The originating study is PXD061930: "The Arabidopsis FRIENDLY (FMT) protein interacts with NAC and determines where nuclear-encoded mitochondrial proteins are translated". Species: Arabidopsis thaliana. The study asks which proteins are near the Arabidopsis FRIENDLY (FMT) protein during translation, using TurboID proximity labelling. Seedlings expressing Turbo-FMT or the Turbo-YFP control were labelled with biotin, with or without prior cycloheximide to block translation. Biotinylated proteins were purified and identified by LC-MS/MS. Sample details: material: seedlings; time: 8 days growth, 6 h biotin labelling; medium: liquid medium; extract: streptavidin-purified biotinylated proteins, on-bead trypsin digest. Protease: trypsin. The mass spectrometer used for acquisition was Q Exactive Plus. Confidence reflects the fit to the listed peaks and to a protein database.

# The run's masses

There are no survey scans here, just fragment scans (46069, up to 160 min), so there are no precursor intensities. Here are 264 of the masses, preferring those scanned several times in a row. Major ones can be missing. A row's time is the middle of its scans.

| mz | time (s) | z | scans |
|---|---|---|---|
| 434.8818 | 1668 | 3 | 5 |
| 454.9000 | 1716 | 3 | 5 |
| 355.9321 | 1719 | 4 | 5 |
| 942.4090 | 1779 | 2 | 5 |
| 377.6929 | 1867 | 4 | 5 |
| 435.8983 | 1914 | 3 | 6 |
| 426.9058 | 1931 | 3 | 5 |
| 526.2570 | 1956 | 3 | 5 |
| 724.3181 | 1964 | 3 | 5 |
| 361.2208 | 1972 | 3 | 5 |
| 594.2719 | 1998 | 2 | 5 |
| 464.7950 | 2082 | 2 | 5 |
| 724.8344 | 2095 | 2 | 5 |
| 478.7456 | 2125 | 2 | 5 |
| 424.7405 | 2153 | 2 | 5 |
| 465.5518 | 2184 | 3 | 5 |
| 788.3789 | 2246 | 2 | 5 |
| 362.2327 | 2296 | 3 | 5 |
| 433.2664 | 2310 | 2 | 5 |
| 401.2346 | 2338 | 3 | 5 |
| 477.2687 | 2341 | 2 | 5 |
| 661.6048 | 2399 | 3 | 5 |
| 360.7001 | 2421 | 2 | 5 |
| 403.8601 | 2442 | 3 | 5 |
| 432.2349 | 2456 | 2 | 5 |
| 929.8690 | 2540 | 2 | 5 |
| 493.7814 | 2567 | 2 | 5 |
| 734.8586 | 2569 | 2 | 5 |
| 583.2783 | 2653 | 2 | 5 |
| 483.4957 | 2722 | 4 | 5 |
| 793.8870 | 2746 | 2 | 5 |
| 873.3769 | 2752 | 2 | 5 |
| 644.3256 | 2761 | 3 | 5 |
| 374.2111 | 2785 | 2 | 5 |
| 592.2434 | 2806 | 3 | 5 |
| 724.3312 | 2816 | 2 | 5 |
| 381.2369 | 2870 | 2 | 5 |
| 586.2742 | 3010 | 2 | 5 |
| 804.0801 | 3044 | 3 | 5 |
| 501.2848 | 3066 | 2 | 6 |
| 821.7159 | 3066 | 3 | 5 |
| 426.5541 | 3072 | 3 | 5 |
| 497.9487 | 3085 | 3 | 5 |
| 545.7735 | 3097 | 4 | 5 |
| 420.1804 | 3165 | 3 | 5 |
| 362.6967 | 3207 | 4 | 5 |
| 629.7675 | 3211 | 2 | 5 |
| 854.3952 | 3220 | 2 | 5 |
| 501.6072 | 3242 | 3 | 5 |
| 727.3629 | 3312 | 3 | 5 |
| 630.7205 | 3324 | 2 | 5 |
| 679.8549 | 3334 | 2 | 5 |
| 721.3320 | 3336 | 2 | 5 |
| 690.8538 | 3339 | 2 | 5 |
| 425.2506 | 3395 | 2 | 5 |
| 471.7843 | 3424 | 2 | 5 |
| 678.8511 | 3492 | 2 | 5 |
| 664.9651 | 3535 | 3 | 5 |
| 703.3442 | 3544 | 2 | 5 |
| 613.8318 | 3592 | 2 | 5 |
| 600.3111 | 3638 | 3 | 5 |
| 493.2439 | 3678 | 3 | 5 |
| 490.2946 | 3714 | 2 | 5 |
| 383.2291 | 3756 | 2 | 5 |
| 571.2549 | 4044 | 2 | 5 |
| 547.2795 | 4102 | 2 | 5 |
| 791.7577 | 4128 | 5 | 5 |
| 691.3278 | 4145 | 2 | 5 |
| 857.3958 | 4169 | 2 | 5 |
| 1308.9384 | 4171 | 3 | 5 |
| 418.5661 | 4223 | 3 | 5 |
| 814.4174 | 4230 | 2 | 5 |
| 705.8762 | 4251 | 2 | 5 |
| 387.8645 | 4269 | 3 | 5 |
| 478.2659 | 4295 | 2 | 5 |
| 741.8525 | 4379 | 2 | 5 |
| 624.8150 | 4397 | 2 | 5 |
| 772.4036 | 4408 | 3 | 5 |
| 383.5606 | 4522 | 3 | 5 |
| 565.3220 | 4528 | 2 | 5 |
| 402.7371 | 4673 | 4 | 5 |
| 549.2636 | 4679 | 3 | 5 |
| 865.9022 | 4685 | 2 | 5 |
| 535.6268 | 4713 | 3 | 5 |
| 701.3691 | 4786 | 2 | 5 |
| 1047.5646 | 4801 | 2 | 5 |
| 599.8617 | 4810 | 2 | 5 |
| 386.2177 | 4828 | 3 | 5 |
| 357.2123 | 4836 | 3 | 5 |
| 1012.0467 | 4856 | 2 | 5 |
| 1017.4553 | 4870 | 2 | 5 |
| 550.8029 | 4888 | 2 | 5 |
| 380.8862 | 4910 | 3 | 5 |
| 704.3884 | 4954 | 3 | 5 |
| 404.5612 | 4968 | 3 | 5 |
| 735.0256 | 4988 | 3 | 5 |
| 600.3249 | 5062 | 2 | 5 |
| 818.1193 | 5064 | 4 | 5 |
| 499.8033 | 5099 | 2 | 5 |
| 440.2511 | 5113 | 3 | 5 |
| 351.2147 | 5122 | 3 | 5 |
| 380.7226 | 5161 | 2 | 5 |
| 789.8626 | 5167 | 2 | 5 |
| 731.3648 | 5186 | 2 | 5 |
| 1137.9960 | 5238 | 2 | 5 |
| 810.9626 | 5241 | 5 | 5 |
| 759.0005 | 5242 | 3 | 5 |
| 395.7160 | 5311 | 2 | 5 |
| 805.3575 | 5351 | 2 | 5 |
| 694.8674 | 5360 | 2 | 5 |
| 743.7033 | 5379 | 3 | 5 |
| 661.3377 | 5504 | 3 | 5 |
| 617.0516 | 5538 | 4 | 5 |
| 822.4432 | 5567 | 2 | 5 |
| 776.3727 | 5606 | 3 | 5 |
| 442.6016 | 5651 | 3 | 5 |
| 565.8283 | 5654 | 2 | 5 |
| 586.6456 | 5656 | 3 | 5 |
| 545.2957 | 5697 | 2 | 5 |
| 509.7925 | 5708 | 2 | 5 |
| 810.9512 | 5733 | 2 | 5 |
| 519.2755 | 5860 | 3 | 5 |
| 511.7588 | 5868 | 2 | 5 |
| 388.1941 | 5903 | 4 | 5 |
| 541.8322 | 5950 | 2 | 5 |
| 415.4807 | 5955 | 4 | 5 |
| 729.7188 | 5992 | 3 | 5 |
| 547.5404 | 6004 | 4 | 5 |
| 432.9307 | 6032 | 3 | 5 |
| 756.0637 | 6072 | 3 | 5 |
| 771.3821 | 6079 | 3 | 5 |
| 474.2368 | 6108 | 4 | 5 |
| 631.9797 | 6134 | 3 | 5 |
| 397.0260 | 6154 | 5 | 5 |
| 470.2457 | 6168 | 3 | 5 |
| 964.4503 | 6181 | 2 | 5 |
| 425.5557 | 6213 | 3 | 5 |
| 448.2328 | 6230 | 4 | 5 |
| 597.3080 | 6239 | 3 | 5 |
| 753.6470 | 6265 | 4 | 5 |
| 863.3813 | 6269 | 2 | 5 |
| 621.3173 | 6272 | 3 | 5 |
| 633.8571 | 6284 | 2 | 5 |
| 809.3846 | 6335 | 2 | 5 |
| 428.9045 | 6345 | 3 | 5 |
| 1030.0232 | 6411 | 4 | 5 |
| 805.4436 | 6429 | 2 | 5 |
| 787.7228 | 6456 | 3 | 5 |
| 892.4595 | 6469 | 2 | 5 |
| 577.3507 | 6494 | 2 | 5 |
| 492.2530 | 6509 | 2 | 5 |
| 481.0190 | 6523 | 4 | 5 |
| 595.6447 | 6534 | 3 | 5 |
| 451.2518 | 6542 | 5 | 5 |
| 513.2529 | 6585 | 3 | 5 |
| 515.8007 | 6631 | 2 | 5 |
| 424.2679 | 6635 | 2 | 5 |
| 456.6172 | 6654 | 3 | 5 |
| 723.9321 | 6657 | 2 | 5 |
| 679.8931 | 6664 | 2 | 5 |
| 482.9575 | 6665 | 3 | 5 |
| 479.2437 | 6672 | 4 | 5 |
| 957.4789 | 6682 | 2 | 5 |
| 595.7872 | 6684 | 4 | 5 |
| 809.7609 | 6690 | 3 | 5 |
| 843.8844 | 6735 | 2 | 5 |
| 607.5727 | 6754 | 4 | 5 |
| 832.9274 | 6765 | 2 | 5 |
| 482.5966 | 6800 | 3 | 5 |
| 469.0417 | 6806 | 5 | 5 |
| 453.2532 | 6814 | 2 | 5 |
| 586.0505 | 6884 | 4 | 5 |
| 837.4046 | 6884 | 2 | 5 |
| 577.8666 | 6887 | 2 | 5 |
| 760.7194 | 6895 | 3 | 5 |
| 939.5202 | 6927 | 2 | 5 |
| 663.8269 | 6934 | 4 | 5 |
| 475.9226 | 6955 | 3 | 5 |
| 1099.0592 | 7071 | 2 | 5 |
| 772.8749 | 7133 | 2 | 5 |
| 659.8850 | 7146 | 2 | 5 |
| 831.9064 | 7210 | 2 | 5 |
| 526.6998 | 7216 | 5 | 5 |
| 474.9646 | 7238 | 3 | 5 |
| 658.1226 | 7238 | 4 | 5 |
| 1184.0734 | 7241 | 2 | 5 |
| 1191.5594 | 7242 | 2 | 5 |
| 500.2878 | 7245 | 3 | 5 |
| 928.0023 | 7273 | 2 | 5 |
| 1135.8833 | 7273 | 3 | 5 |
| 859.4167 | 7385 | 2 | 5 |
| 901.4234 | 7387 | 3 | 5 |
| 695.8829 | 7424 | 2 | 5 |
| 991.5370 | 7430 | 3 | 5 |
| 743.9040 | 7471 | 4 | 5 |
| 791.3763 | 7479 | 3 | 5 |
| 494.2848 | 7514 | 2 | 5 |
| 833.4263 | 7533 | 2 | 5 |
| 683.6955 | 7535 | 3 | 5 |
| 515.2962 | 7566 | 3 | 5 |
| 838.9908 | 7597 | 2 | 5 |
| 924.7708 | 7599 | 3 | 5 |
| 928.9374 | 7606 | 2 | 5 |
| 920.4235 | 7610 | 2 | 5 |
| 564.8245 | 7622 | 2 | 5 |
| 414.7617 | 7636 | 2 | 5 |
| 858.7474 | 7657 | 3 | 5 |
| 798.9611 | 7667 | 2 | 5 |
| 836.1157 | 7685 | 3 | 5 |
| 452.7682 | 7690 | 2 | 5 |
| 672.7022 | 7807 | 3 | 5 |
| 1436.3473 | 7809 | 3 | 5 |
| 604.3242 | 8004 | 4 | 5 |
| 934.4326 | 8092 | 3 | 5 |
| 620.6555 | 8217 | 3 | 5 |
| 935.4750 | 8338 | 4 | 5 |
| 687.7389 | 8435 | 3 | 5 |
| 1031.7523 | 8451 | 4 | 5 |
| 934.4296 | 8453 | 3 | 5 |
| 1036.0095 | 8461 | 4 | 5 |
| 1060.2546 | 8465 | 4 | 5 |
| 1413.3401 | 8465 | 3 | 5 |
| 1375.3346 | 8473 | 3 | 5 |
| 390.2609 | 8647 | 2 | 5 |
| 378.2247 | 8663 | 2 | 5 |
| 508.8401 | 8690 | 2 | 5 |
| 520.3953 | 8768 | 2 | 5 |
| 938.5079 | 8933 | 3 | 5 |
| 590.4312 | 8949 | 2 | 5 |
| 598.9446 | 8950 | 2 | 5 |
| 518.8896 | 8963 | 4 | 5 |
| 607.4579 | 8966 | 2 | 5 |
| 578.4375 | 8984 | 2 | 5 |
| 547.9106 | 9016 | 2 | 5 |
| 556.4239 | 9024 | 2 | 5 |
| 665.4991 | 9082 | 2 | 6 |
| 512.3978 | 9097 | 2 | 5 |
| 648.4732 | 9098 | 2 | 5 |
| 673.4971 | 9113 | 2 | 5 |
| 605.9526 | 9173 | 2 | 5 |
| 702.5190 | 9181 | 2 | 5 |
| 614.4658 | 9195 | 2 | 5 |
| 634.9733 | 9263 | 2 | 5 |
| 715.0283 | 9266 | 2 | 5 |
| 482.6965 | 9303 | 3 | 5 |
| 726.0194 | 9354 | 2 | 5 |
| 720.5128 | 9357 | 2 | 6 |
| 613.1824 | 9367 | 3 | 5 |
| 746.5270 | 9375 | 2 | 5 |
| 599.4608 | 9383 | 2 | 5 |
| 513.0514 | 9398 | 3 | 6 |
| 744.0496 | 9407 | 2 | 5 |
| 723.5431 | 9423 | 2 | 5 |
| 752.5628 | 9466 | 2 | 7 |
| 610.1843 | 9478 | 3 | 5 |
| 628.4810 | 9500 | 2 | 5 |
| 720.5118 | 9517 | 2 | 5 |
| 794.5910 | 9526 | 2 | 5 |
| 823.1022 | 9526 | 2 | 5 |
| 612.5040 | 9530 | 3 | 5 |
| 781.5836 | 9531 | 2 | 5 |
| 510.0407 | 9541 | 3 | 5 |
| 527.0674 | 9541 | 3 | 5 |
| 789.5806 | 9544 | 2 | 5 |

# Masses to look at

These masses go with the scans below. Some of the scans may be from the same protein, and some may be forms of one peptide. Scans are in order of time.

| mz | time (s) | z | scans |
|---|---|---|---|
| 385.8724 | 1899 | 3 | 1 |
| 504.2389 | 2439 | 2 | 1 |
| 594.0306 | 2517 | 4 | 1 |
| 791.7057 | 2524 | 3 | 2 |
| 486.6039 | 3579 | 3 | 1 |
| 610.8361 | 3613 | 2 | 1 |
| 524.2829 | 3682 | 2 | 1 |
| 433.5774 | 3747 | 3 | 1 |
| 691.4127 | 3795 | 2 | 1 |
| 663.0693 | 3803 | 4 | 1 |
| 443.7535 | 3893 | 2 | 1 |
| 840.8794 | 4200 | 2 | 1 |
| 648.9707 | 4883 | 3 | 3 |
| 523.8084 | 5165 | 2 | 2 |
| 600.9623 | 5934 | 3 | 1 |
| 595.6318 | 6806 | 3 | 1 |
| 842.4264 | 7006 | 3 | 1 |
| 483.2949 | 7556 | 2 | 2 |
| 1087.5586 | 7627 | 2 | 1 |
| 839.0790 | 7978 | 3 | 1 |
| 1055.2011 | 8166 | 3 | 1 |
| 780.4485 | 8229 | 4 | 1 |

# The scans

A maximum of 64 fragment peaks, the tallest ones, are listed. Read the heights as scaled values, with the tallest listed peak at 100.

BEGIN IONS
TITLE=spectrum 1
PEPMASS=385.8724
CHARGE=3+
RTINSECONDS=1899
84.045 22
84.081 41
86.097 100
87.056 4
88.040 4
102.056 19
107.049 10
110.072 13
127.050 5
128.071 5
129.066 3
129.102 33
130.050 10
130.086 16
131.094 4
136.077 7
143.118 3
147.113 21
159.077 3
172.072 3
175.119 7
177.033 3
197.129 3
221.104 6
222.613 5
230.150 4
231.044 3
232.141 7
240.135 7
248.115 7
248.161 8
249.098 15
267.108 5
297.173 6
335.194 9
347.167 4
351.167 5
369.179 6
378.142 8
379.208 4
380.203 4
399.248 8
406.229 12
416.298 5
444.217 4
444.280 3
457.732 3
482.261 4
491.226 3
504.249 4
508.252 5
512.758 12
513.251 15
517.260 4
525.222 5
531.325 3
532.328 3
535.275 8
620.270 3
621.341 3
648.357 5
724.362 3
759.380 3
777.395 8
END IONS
Marked peaks: 147.113 y1 +K, 248.161 y2 +T, 335.194 y3 +S, 406.229 y4 +A, 535.275 y5 +E, 648.357 y6 +L, 777.395 y7 +E, 457.732 y8(2+) +H, 379.208 b3 +IQH, 508.252 b4 +E, 621.341 b5 +L, 129.102 y1-H2O, 130.086 y1-NH3, 230.150 y2-H2O, 517.260 y5-H2O, 759.380 y7-H2O, 512.758 y9-H2O(2+), 513.251 y9-NH3(2+), 491.226 b4-NH3, 159.077 int(AS), 249.098 int(HE-H2O), 267.108 int(HE), 84.045 imm. E-H2O, 84.081 imm. K-NH3, 86.097 imm. L/I, 102.056 imm. E, 110.072 imm. H
Peptide candidates:
  IQHELEASTK [very high, 99%]

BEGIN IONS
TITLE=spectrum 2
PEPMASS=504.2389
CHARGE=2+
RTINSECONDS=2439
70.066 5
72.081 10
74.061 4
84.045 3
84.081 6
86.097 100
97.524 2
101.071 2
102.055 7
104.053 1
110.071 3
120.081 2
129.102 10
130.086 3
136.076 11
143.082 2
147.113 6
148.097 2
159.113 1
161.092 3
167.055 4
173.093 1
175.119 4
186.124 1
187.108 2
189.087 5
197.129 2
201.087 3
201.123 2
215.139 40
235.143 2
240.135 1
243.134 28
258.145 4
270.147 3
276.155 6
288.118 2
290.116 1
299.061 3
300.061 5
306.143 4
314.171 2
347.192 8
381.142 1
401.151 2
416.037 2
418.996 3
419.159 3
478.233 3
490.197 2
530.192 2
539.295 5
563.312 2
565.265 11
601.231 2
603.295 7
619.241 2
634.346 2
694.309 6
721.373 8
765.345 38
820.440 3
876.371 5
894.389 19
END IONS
Marked peaks: 147.113 y1 +K, 276.155 y2 +E, 347.192 y3 +A, 478.233 y4 +M, 565.265 y5 +S, 694.309 y6 +E, 765.345 y7 +A, 894.389 y8 +E, 243.134 b2 +IE, 314.171 b3 +A, 129.102 y1-H2O, 130.086 y1-NH3, 258.145 y2-H2O, 876.371 y8-H2O, 215.139 a2, 173.093 int(EA-CO), 201.087 int(EA), 288.118 int(AES), 290.116 int(SMA), 419.159 int(AESM), 84.045 imm. E-H2O, 84.081 imm. K-NH3, 86.097 imm. L/I, 102.055 imm. E, 104.053 imm. M
Peptide candidates:
  IEAESMAEK [very high, 99%]

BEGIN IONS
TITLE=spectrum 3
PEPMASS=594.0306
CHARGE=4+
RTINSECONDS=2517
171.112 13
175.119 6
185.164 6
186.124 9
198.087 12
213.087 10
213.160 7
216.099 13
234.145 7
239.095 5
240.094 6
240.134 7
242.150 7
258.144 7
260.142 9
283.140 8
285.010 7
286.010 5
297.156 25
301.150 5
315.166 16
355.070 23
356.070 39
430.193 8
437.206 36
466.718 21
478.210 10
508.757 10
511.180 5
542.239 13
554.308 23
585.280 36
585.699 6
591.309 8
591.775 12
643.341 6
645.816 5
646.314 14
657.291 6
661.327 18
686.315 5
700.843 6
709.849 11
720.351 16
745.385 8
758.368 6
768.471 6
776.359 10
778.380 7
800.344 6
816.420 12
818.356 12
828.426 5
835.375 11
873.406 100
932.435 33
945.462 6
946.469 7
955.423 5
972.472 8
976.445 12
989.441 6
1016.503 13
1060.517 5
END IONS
Marked peaks: 591.309 y5, 720.351 y6 +E, 835.375 y7 +D, 932.435 y8 +P, 466.718 y8(2+), 1060.517 y9 +K, 645.816 y11(2+) +VM, 709.849 y12(2+) +Q, 778.380 y13(2+) +H, 972.472 y17(2+), 301.150 b3 +DGK, 430.193 b4 +E, 818.356 b8, 955.423 b9 +H, 478.210 b9(2+), 542.239 b10(2+) +Q, 591.775 b11(2+) +V, 657.291 b12(2+) +M, 258.144 y2-NH3, 700.843 y12-H2O(2+), 283.140 b3-H2O, 800.344 b8-H2O, 297.156 int(GKE-H2O), 315.166 int(GKE)
Peptide candidates:
  DGKEETSAHQVMKPDESTQQK [very high, 99%]

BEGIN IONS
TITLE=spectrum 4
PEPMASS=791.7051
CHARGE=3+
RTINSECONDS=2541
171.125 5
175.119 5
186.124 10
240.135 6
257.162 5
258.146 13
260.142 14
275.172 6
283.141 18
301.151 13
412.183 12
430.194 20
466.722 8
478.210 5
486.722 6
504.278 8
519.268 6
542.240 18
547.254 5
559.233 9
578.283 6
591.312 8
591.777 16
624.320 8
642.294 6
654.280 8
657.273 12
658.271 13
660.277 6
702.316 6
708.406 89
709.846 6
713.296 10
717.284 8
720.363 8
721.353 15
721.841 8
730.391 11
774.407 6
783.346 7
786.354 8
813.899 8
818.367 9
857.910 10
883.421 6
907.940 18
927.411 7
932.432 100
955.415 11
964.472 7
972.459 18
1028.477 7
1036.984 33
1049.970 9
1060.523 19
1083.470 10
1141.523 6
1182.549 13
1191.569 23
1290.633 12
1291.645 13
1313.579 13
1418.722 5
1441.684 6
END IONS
The same neutral mass as scan 3, at another charge and at about the same time. Recurring here: that scan's b11(2+), y5, y6, y8, y8(2+), y9, y12(2+) and y17(2+).
Marked peaks: 275.172 y2 +QK, 504.278 y4 +TQ, 591.312 y5 +S, 720.363 y6 +E, 932.432 y8 +PD, 466.722 y8(2+), 1060.523 y9 +K, 1191.569 y10 +M, 1290.633 y11 +V, 709.846 y12(2+) +Q, 813.899 y14(2+) +AH, 907.940 y16(2+) +TS, 972.459 y17(2+) +E, 1036.984 y18(2+) +E, 301.151 b3 +DGK, 430.194 b4 +E, 559.233 b5 +E, 660.277 b6 +T, 818.367 b8 +SA, 955.415 b9 +H, 478.210 b9(2+), 1083.470 b10 +Q, 542.240 b10(2+), 1182.549 b11 +V, 591.777 b11(2+), 1313.579 b12 +M, 1441.684 b13 +K, 1049.970 b19(2+), 257.162 y2-H2O, 258.146 y2-NH3, 1028.477 y18-NH3(2+), 283.141 b3-H2O, 412.183 b4-H2O, 186.124 int(GK), 260.142 int(MK), 658.271 int(PDESTQ), 1291.645 y11 iso1
Peptide candidates:
  DGKEETSAHQVMKPDESTQQK [very high, 99%]

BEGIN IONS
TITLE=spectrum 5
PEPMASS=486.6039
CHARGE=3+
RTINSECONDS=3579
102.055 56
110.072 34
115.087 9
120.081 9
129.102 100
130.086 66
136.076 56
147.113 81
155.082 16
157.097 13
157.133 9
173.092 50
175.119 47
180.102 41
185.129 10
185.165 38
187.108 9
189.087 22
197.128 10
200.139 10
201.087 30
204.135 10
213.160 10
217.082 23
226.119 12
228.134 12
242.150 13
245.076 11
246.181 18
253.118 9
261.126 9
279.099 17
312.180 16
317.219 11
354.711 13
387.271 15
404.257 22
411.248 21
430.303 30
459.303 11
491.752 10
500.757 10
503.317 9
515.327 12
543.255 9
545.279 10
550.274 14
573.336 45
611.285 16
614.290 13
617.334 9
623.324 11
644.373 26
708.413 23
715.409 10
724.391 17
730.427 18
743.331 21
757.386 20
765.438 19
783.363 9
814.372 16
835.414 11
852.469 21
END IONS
Marked peaks: 147.113 y1 +K, 246.181 y2 +V, 430.303 y4 +AL, 550.274 b9(2+), 129.102 y1-H2O, 130.086 y1-NH3, 783.363 b6-H2O, 102.055 a1
Peptide candidates:
  EKREEENLALVK [high, 90%]

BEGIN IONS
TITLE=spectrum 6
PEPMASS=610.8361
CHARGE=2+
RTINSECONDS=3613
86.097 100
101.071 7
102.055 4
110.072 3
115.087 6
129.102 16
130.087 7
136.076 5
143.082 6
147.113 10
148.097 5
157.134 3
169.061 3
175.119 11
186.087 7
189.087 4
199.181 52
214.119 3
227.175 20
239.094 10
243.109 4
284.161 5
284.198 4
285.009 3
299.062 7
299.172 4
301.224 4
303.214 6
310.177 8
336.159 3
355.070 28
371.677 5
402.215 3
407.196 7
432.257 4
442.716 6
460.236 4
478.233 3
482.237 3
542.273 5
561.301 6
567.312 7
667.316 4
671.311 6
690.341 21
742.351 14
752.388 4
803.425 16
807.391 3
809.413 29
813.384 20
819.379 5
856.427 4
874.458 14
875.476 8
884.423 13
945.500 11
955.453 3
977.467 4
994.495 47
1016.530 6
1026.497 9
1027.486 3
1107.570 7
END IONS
Marked peaks: 147.113 y1 +K, 310.177 y2 +Y, 567.312 y5 +GTV, 752.388 y7 +GQ, 809.413 y8 +G, 994.495 y10 +GQ, 1107.570 y11 +L, 227.175 b2 +IL, 284.198 b3 +G, 129.102 y1-H2O, 130.087 y1-NH3, 460.236 y9-H2O(2+), 977.467 y10-NH3, 199.181 a2, 186.087 int(GQ), 243.109 int(GQG), 299.172 int(LGQ), 86.097 imm. L/I, 101.071 imm. Q, 136.076 imm. Y
Peptide candidates:
  ILGQGGQGTVYK [high, 90%]
  IIGQGGQGTVYK [very low, 5%]
Probably co-isolated: RQQEEAAAAAIEEEKR, charge 3, m/z 610.31; its peaks: 175.119 y1, 303.214 y2, 432.257 y3, 561.301 y4, 671.311 b5, 690.341 y5, 742.351 b6, 803.425 y6, 813.384 b7, 874.458 y7, 884.423 b8, 945.500 y8, 955.453 b9, 1016.530 y9, 1026.497 b10

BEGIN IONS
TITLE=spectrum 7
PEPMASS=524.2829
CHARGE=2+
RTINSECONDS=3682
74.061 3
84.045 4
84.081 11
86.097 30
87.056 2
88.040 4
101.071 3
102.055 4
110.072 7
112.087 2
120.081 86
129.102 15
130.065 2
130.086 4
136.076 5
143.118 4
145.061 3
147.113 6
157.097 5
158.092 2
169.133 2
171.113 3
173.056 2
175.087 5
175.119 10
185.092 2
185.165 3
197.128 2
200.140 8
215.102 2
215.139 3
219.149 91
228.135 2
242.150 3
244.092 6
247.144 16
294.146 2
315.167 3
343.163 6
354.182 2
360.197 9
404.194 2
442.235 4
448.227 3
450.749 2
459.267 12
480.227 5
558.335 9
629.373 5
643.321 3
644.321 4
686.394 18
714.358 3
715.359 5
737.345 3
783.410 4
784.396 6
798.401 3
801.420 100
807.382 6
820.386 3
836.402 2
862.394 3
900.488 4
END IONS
Marked peaks: 175.119 y1 +R, 360.197 y3 +GQ, 459.267 y4 +V, 558.335 y5 +V, 629.373 y6 +A, 686.394 y7 +G, 801.420 y8 +N[+0.9840], 900.488 y9 +V, 450.749 y9(2+), 247.144 b2 +FV, 158.092 y1-NH3, 784.396 y8-NH3, 219.149 a2, 129.102 int(VG-CO), 143.118 int(AV-CO), 145.061 int(N[+0.9840]G-CO), 157.097 int(VG), 171.113 int(AV), 173.056 int(N[+0.9840]G), 215.102 int(VN[+0.9840]), 228.135 int(GAV), 244.092 int(N[+0.9840]GA), 343.163 int(VN[+0.9840]GA), 84.045 imm. Q-NH3, 101.071 imm. Q, 112.087 imm. R-NH3, 120.081 imm. F
Peptide candidates:
  FVN[+0.9840]GAVVGQR [very high, 99%]

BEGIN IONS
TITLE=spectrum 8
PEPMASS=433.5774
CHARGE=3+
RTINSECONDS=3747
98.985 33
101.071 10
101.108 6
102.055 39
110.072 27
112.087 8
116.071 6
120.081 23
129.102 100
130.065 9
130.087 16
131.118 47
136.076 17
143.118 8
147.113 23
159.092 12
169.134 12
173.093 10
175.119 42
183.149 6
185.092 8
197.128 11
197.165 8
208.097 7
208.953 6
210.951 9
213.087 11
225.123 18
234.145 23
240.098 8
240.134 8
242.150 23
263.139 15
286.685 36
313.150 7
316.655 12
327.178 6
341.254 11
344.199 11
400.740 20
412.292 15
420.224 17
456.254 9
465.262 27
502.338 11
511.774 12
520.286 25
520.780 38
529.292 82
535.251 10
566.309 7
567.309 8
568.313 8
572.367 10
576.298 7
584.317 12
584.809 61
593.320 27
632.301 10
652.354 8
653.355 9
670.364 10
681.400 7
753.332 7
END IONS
Marked peaks: 175.119 y1 +R, 572.367 y4 +QLR, 286.685 y4(2+), 344.199 y5(2+) +D, 400.740 y6(2+) +L, 465.262 y7(2+) +E, 529.292 y8(2+) +Q, 593.320 y9(2+) +Q, 242.150 b2 +LQ, 670.364 y5-NH3, 456.254 y7-H2O(2+), 520.286 y8-H2O(2+), 520.780 y8-NH3(2+), 584.317 y9-H2O(2+), 584.809 y9-NH3(2+), 225.123 b2-NH3, 101.071 imm. Q, 102.055 imm. E, 112.087 imm. R-NH3
Peptide candidates:
  LQQELDQLRR [very high, 99%]

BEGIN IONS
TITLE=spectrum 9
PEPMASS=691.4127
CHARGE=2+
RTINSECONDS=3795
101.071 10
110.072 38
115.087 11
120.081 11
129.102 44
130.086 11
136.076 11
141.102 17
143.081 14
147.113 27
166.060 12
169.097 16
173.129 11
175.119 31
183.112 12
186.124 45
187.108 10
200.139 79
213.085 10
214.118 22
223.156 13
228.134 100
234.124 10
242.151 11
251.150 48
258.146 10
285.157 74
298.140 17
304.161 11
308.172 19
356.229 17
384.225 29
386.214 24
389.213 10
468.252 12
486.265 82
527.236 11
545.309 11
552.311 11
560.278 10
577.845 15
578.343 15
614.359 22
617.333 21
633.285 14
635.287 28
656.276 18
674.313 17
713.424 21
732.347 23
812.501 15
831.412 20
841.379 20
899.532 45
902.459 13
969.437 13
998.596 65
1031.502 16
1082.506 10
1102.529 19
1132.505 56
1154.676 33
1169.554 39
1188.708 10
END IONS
Marked peaks: 147.113 y1 +K, 389.213 y3 +NQ, 486.265 y4 +P, 614.359 y5 +K, 713.424 y6 +V, 812.501 y7 +V, 899.532 y8 +S, 998.596 y9 +V, 1154.676 y11 +GV, 577.845 y11(2+), 228.134 b2 +NL, 285.157 b3 +G, 384.225 b4 +V, 129.102 y1-H2O, 130.086 y1-NH3, 258.146 y2-NH3, 468.252 y4-H2O, 552.311 b6-H2O, 200.139 a2, 356.229 a4, 169.097 int(VS-H2O), 187.108 int(VS), 101.071 imm. Q, 578.343 y11(2+) iso1
Peptide candidates:
  NLGVVSVVKPNQK [very high, 99%]
Probably co-isolated: LAPAEAVVEDNQK, charge 2, m/z 692.36; its peaks: 633.285 y5, 732.347 y6, 831.412 y7, 902.459 y8, 1031.502 y9, 1102.529 y10

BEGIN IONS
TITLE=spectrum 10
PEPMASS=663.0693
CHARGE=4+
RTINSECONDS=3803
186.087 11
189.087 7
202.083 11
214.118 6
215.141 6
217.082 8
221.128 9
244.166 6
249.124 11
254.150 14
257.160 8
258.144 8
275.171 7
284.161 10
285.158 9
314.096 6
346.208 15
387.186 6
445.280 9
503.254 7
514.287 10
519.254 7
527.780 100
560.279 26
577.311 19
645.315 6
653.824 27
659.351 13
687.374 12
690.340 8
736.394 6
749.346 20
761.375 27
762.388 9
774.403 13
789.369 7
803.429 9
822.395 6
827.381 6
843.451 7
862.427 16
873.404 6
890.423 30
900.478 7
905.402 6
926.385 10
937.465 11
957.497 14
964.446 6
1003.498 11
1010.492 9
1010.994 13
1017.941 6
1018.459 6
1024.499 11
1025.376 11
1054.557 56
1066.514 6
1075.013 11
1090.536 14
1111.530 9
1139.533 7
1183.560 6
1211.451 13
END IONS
Marked peaks: 275.171 y2 +QK, 346.208 y3 +A, 445.280 y4 +V, 761.375 y7 +SND, 890.423 y8 +E, 1003.498 y9 +I, 1090.536 y10 +S, 789.369 y14(2+), 1010.492 y18(2+), 1075.013 y19(2+) +E, 1139.533 y20(2+) +E, 285.158 b3 +VAN, 258.144 y2-NH3, 873.404 y8-NH3, 1066.514 y19-NH3(2+), 257.160 a3, 1010.994 y18(2+) iso1
Peptide candidates:
  VANSEESNLKDEDKSIESNDVAQK [very high, 99%]

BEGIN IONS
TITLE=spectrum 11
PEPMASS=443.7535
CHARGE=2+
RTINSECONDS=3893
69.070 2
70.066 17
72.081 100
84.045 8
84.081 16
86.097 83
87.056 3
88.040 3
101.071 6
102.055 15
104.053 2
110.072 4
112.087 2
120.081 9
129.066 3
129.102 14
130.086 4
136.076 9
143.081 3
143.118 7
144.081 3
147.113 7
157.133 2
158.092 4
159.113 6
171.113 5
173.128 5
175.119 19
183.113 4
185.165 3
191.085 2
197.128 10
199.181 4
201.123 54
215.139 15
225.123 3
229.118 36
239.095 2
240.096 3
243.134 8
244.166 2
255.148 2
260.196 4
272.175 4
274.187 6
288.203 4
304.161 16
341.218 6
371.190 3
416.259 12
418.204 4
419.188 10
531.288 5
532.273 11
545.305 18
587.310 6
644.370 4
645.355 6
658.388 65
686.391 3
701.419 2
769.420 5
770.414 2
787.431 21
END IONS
Marked peaks: 175.119 y1 +R, 288.203 y2 +L, 416.259 y3 +Q, 545.305 y4 +E, 658.388 y5 +L, 787.431 y6 +E, 229.118 b2 +VE, 158.092 y1-NH3, 769.420 y6-H2O, 201.123 a2, 215.139 int(EL-CO), 225.123 int(EL-H2O), 243.134 int(EL), 371.190 int(LEQ), 72.081 imm. V, 84.045 imm. E-H2O, 86.097 imm. L/I, 101.071 imm. Q, 102.055 imm. E, 112.087 imm. R-NH3
Peptide candidates:
  VELEQLR [very high, 99%]

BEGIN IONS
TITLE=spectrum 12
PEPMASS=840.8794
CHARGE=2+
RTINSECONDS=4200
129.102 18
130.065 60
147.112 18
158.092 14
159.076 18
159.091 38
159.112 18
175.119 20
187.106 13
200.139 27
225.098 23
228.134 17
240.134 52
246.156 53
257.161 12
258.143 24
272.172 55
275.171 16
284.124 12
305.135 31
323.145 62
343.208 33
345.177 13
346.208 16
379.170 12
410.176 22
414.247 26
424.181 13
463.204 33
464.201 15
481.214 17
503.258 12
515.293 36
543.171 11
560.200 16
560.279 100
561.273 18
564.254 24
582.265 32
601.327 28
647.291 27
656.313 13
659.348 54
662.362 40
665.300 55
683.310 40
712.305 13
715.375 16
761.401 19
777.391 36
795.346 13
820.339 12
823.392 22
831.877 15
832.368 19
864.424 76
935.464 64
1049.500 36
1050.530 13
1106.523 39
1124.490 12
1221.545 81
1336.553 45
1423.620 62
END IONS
Marked peaks: 175.119 y1 +R, 272.172 y2 +P, 343.208 y3 +A, 414.247 y4 +A, 515.293 y5 +T, 662.362 y6 +F, 777.391 y7 +D, 864.424 y8 +S, 935.464 y9 +A, 1049.500 y10 +N, 1106.523 y11 +G, 1221.545 y12 +N[+0.9840], 1423.620 y14 +SD, 712.305 y14(2+), 159.076 b2 +AS, 258.143 b3 +V, 345.177 b4 +S, 158.092 y1-NH3, 240.134 b3-H2O, 831.877 p-H2O(2+), 832.368 p-NH3(2+), 159.112 int(SV-CO), 187.106 int(SV)
Peptide candidates:
  ASVSDN[+0.9840]GNASDFTAAPR [very high, 99%]

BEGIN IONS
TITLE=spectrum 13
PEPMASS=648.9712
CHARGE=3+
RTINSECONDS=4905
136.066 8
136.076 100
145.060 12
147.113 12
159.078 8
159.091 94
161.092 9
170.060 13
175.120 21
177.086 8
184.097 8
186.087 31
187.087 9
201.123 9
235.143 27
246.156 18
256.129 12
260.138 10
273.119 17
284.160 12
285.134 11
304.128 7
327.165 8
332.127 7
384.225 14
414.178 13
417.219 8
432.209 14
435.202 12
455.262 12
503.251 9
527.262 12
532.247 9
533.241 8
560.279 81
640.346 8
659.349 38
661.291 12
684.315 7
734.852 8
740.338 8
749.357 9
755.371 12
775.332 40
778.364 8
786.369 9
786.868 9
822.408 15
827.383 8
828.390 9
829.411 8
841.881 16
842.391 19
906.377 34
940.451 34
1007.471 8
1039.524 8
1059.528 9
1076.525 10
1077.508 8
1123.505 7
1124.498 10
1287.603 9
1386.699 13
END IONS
Marked peaks: 175.120 y1 +R, 417.219 y3 +NQ, 532.247 y4 +D, 661.291 y5 +E, 775.332 y6 +N, 906.377 y7 +M, 285.134 b2 +FH, 414.178 b3 +E, 527.262 b4 +I, 640.346 b5 +I, 755.371 b6 +D, 940.451 b8 +GQ, 1039.524 b9 +V
Peptide candidates:
  FHEIIDGQVMNEDNQR [high, 90%]

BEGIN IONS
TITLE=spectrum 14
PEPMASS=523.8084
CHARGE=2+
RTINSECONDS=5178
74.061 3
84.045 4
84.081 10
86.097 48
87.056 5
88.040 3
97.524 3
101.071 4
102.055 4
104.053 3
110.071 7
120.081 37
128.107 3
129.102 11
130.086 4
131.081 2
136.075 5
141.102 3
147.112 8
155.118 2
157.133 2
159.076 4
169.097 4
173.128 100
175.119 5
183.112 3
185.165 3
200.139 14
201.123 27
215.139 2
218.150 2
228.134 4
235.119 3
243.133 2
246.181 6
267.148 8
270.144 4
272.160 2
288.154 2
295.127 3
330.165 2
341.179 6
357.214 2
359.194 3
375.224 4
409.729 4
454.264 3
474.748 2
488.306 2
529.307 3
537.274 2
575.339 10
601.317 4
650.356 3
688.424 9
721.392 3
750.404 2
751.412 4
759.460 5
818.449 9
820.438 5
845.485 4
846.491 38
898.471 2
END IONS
Marked peaks: 147.112 y1 +K, 246.181 y2 +V, 375.224 y3 +E, 488.306 y4 +L, 575.339 y5 +S, 688.424 y6 +I, 759.460 y7 +A, 846.491 y8 +S, 201.123 b2 +SI, 288.154 b3 +S, 359.194 b4 +A, 129.102 y1-H2O, 130.086 y1-NH3, 357.214 y3-H2O, 183.112 b2-H2O, 270.144 b3-H2O, 341.179 b4-H2O, 454.264 b5-H2O, 173.128 a2, 131.081 int(SA-CO), 159.076 int(SA), 215.139 int(LE-CO), 243.133 int(LE), 272.160 int(ISA), 330.165 int(SLE), 84.045 imm. E-H2O, 84.081 imm. K-NH3, 86.097 imm. L/I, 102.055 imm. E
Peptide candidates:
  SISAISLEVK [very high, 99%]

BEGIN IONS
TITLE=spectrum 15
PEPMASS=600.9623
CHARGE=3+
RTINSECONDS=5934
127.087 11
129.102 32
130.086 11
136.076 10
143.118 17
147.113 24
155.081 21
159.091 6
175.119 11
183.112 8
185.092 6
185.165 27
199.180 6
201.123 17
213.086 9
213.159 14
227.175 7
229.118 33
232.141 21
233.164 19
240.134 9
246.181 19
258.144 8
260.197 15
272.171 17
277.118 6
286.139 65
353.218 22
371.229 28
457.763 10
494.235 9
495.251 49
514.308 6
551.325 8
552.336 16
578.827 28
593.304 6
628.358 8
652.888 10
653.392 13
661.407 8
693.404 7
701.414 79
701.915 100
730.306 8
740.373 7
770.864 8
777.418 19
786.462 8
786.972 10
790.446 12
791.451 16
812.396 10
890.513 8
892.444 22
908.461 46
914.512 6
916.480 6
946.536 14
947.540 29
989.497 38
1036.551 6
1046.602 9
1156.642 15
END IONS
Marked peaks: 175.119 y1 +R, 232.141 y2 +G, 494.235 y4 +FD, 593.304 y5 +V, 740.373 y6 +F, 908.461 y8 +PA, 1036.551 y9 +K, 770.864 y13(2+), 233.164 a2
Peptide candidates:
  IFDNM[+15.9949]QKPAFVFDGR [high, 90%]

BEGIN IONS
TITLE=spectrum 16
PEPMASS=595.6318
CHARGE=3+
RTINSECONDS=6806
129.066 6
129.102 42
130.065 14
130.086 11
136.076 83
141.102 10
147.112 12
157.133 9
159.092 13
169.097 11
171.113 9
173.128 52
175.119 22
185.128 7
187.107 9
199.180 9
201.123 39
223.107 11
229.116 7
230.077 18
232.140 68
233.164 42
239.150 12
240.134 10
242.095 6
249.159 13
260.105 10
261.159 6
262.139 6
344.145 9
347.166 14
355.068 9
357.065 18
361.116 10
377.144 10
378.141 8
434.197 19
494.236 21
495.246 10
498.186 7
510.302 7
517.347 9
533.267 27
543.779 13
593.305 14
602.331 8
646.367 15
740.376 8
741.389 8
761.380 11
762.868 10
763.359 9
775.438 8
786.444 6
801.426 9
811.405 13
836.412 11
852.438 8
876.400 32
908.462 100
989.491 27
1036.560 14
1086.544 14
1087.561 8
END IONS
Relative to scan 15, the neutral mass is about 15.99 Da lighter. Recurring here: that scan's y1, y2, y4, y5, y6, y8 and y9. Moved by the same mass, divided by the ion's charge: that scan's y13(2+) to 762.868.
Marked peaks: 175.119 y1 +R, 232.140 y2 +G, 347.166 y3 +D, 494.236 y4 +F, 593.305 y5 +V, 740.376 y6 +F, 811.405 y7 +A, 908.462 y8 +P, 1036.560 y9 +K, 762.868 y13(2+), 261.159 b2 +IF, 233.164 a2, 361.116 int(DNM), 377.144 int(FDN)
Peptide candidates:
  IFDNMQKPAFVFDGR [very high, 99%]

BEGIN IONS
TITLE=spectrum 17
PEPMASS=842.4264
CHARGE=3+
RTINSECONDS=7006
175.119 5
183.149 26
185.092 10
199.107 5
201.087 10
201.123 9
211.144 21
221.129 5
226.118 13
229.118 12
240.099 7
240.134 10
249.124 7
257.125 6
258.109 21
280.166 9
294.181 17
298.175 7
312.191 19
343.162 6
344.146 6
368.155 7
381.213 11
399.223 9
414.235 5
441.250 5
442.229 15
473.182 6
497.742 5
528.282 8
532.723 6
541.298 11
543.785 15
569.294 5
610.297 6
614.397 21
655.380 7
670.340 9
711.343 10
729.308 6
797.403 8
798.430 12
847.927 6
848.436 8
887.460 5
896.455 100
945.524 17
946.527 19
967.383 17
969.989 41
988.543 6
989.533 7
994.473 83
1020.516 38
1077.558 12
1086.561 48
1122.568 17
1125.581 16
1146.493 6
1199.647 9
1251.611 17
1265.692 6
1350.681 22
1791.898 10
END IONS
Marked peaks: none
Peptide candidates: no reliable match

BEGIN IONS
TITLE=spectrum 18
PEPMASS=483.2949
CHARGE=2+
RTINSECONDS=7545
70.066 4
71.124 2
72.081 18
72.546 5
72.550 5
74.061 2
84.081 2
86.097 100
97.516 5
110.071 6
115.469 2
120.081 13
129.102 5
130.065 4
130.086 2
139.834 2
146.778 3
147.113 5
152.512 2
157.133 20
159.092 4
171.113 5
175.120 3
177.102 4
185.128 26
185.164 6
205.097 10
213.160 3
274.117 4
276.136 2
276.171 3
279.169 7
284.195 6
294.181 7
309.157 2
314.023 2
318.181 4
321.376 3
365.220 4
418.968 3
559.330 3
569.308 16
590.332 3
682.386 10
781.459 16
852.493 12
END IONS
Marked peaks: 147.113 y1 +K, 294.181 y2 +F, 365.220 y3 +A, 569.308 y5 +GF, 682.386 y6 +L, 781.459 y7 +V, 852.493 y8 +A, 185.128 b2 +IA, 284.195 b3 +V, 129.102 y1-H2O, 130.086 y1-NH3, 276.171 y2-H2O, 157.133 a2, 171.113 int(AV), 177.102 int(GF-CO), 185.164 int(VL-CO), 205.097 int(GF), 213.160 int(VL), 276.136 int(GFA), 318.181 int(LGF), 72.081 imm. V, 84.081 imm. K-NH3, 86.097 imm. L/I, 120.081 imm. F
Peptide candidates:
  IAVLGFAFK [very high, 99%]

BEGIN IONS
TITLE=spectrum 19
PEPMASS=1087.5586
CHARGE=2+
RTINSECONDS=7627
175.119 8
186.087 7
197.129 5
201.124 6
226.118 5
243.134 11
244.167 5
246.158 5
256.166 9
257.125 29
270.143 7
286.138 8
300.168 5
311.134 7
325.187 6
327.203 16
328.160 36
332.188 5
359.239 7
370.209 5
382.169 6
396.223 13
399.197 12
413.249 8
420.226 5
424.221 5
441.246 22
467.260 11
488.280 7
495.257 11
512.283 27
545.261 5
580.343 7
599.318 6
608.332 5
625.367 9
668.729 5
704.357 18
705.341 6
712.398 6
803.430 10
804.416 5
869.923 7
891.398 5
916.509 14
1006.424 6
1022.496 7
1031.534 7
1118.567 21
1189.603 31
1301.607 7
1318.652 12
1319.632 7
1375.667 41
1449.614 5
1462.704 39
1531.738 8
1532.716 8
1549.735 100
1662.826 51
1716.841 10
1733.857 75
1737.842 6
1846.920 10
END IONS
Marked peaks: 175.119 y1 +R, 246.158 y2 +A, 359.239 y3 +L, 488.280 y4 +E, 704.357 y6 +SE, 803.430 y7 +V, 916.509 y8 +I, 1031.534 y9 +D, 1118.567 y10 +S, 1189.603 y11 +A, 1318.652 y12 +E, 1375.667 y13 +G, 1462.704 y14 +S, 1549.735 y15 +S, 1662.826 y16 +L, 1733.857 y17 +A, 186.087 b2 +GQ, 257.125 b3 +A, 328.160 b4 +A, 441.246 b5 +I, 512.283 b6 +A, 625.367 b7 +L, 712.398 b8 +S, 599.318 y5-H2O, 1532.716 y15-NH3, 1716.841 y17-NH3, 311.134 b4-NH3, 424.221 b5-NH3, 495.257 b6-NH3, 300.168 a4, 413.249 a5, 201.124 int(LS), 243.134 int(EL), 256.166 int(AAI), 327.203 int(AAIA)
Peptide candidates:
  GQAAIALSSGEASDIVSEELAR [high, 90%]

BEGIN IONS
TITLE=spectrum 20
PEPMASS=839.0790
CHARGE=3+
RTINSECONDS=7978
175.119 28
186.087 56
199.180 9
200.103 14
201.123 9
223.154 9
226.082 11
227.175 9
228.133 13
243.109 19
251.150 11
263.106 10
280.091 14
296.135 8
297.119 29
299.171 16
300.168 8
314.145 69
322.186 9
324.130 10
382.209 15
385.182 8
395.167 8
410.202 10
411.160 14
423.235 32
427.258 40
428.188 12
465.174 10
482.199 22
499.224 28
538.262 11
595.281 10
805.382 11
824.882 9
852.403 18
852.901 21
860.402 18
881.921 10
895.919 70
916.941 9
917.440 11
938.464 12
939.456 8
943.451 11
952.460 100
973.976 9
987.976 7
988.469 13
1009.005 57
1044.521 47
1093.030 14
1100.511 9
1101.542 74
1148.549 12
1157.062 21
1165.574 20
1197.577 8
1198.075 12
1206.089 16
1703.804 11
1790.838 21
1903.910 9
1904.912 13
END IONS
Marked peaks: none
Peptide candidates: no peptide assigned

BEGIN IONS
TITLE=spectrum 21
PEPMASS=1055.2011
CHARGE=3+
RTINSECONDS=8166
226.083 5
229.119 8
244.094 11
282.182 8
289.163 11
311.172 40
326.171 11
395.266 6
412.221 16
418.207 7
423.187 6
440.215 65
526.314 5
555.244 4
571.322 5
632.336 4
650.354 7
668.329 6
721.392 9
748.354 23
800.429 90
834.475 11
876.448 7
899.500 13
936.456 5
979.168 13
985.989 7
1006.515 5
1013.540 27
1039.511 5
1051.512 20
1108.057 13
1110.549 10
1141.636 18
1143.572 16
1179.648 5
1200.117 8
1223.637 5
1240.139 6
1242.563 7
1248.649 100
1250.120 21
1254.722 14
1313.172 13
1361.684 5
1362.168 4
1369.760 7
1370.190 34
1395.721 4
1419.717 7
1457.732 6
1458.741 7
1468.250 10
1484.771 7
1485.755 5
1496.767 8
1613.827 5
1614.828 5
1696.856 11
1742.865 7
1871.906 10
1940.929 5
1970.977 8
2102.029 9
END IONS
Marked peaks: 289.163 y3 +GGR, 418.207 y4 +E, 632.336 y6 +TI, 800.429 y8 +PA, 899.500 y9 +V, 1013.540 y10 +N, 1141.636 y11 +K, 571.322 y11(2+), 1254.722 y12 +I, 1369.760 y13 +D, 1484.771 y14 +D, 1613.827 y15 +E, 1742.865 y16 +E, 1871.906 y17 +E, 936.456 y17(2+), 1970.977 y18 +V, 985.989 y18(2+), 2102.029 y19 +M, 1051.512 y19(2+), 1108.057 y20(2+) +I, 1143.572 y21(2+) +A, 1200.117 y22(2+) +I, 1248.649 y23(2+) +P, 1313.172 y24(2+) +E, 1370.190 y25(2+) +N, 1419.717 y26(2+) +V, 1468.250 y27(2+) +P, 979.168 y27(3+), 229.119 b2 +DI, 326.171 b3 +P, 668.329 b6 +VNE, 1240.139 y23-NH3(2+), 1361.684 y25-NH3(2+), 748.354 b7-NH3, 1457.732 b27-H2O(2+), 226.083 int(NE-H2O), 244.094 int(NE), 282.182 int(PIA), 311.172 int(PVN), 395.266 int(PIAI), 440.215 int(PVNE), 650.354 int(PVNEPI), 1614.828 y15 iso1
Peptide candidates:
  DIPVNEPIAIMVEEEDDIKNVPATIEGGR [very high, 99%]

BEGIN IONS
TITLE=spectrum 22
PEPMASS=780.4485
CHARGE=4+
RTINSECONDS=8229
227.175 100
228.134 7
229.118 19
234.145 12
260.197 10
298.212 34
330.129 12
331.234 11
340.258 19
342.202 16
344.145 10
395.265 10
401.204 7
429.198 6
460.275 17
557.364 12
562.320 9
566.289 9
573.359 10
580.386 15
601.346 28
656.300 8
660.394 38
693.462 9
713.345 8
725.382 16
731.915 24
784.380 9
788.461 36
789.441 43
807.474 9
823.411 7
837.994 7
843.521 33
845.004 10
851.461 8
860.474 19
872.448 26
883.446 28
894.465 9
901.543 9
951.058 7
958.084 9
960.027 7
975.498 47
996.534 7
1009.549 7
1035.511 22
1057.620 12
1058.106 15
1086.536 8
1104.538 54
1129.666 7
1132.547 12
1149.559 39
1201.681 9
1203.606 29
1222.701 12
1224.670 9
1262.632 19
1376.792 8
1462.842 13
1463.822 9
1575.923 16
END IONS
Marked peaks: 260.197 y2 +IK, 331.234 y3 +A, 460.275 y4 +E, 573.359 y5 +I, 660.394 y6 +S, 789.441 y7 +E, 860.474 y8 +A, 975.498 y9 +D, 1104.538 y10 +E, 1203.606 y11 +V, 227.175 b2 +IL, 340.258 b3 +I, 562.320 b11(2+), 1222.701 b12 +V, 845.004 b17(2+), 901.543 b18(2+) +L, 958.084 b19(2+) +I, 1129.666 b22(2+) +VED, 1086.536 y10-H2O, 228.134 int(AVG), 229.118 int(VE), 298.212 int(IAL), 342.202 int(IVE), 344.145 int(VED), 395.265 int(PIAL), 401.204 int(AESI)
Peptide candidates:
  ILIPEGSKDVAVGKPIALIVEDAESIEAIK at M+1 [very high, 98%]

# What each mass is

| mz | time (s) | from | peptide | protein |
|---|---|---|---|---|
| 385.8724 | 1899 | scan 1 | IQHELEASTK | VCL1 |
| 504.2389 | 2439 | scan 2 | IEAESMAEK | SLH domain-containing protein (A0A178UK82) |
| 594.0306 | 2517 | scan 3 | DGKEETSAHQVMKPDESTQQK | LTA3 |
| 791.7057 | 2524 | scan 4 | DGKEETSAHQVMKPDESTQQK | LTA3 |
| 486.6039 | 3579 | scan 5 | EKREEENLALVK | SLH domain-containing protein (A0A178UK82) |
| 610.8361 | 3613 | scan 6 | ILGQGGQGTVYK | WAK2 (or a close relative) |
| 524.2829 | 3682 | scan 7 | FVN[+0.9840]GAVVGQR | TOC75-3 |
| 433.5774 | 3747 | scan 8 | LQQELDQLRR | PVA12 |
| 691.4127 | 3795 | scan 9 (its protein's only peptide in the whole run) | NLGVVSVVKPNQK | Uncharacterized protein (A0A5S9XMT8) (rests on one peptide) |
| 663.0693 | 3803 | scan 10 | VANSEESNLKDEDKSIESNDVAQK | SLH domain-containing protein (A0A178UK82) |
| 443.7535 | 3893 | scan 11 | VELEQLR | SLH domain-containing protein (A0A178UK82) |
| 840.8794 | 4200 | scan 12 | ASVSDN[+0.9840]GNASDFTAAPR | PVA12 |
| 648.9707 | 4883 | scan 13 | FHEIIDGQVMNEDNQR | WAK2 |
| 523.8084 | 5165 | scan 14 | SISAISLEVK | LTA3 |
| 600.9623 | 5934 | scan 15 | IFDNM[+15.9949]QKPAFVFDGR | UGD2 (or a close relative) |
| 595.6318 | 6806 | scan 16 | IFDNMQKPAFVFDGR | UGD2 (or a close relative) |
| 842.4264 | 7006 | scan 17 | unknown | - |
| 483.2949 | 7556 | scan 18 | IAVLGFAFK | UGD2 (or a close relative) |
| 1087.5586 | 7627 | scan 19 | GQAAIALSSGEASDIVSEELAR | SLH domain-containing protein (A0A178UK82) |
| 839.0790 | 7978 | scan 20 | unknown | - |
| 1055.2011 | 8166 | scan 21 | DIPVNEPIAIMVEEEDDIKNVPATIEGGR | LTA3 |
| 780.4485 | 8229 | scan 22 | ILIPEGSKDVAVGKPIALIVEDAESIEAIK at M+1 | LTA3 |

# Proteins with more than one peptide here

- Scans 2, 5, 10, 11 and 19: 5 peptides of SLH domain-containing protein (AXX17_At5g23480, A0A178UK82). These scans cover residues 149-172, 621-651 and 694-712 of its 946 residues.
- Scans 3, 4, 14, 21 and 22: 4 peptides of Dihydrolipoyllysine-residue acetyltransferase component 1 of pyruvate dehydrogenase complex, mitochondrial (LTA3, Q0WQF7). These scans cover residues 150-199, 269-298 and 520-529 of its 637 residues.
- Scans 6 and 13: 2 peptides of Wall-associated receptor kinase 2 (WAK2, Q9LMP1). These scans cover residues 409-420 and 629-644 of its 732 residues. 1 of the peptides could also come from a close relative.
- Scans 8 and 12: 2 peptides of Vesicle-associated protein 1-2 (PVA12, Q9SHC8). These scans cover residues 146-162 and 198-207 of its 239 residues.
- Scans 15, 16 and 18: 2 peptides of UDP-glucose 6-dehydrogenase 2 (UGD2, Q9LIA8). These scans cover residues 327-335 and 433-447 of its 480 residues. Each could also come from a close relative.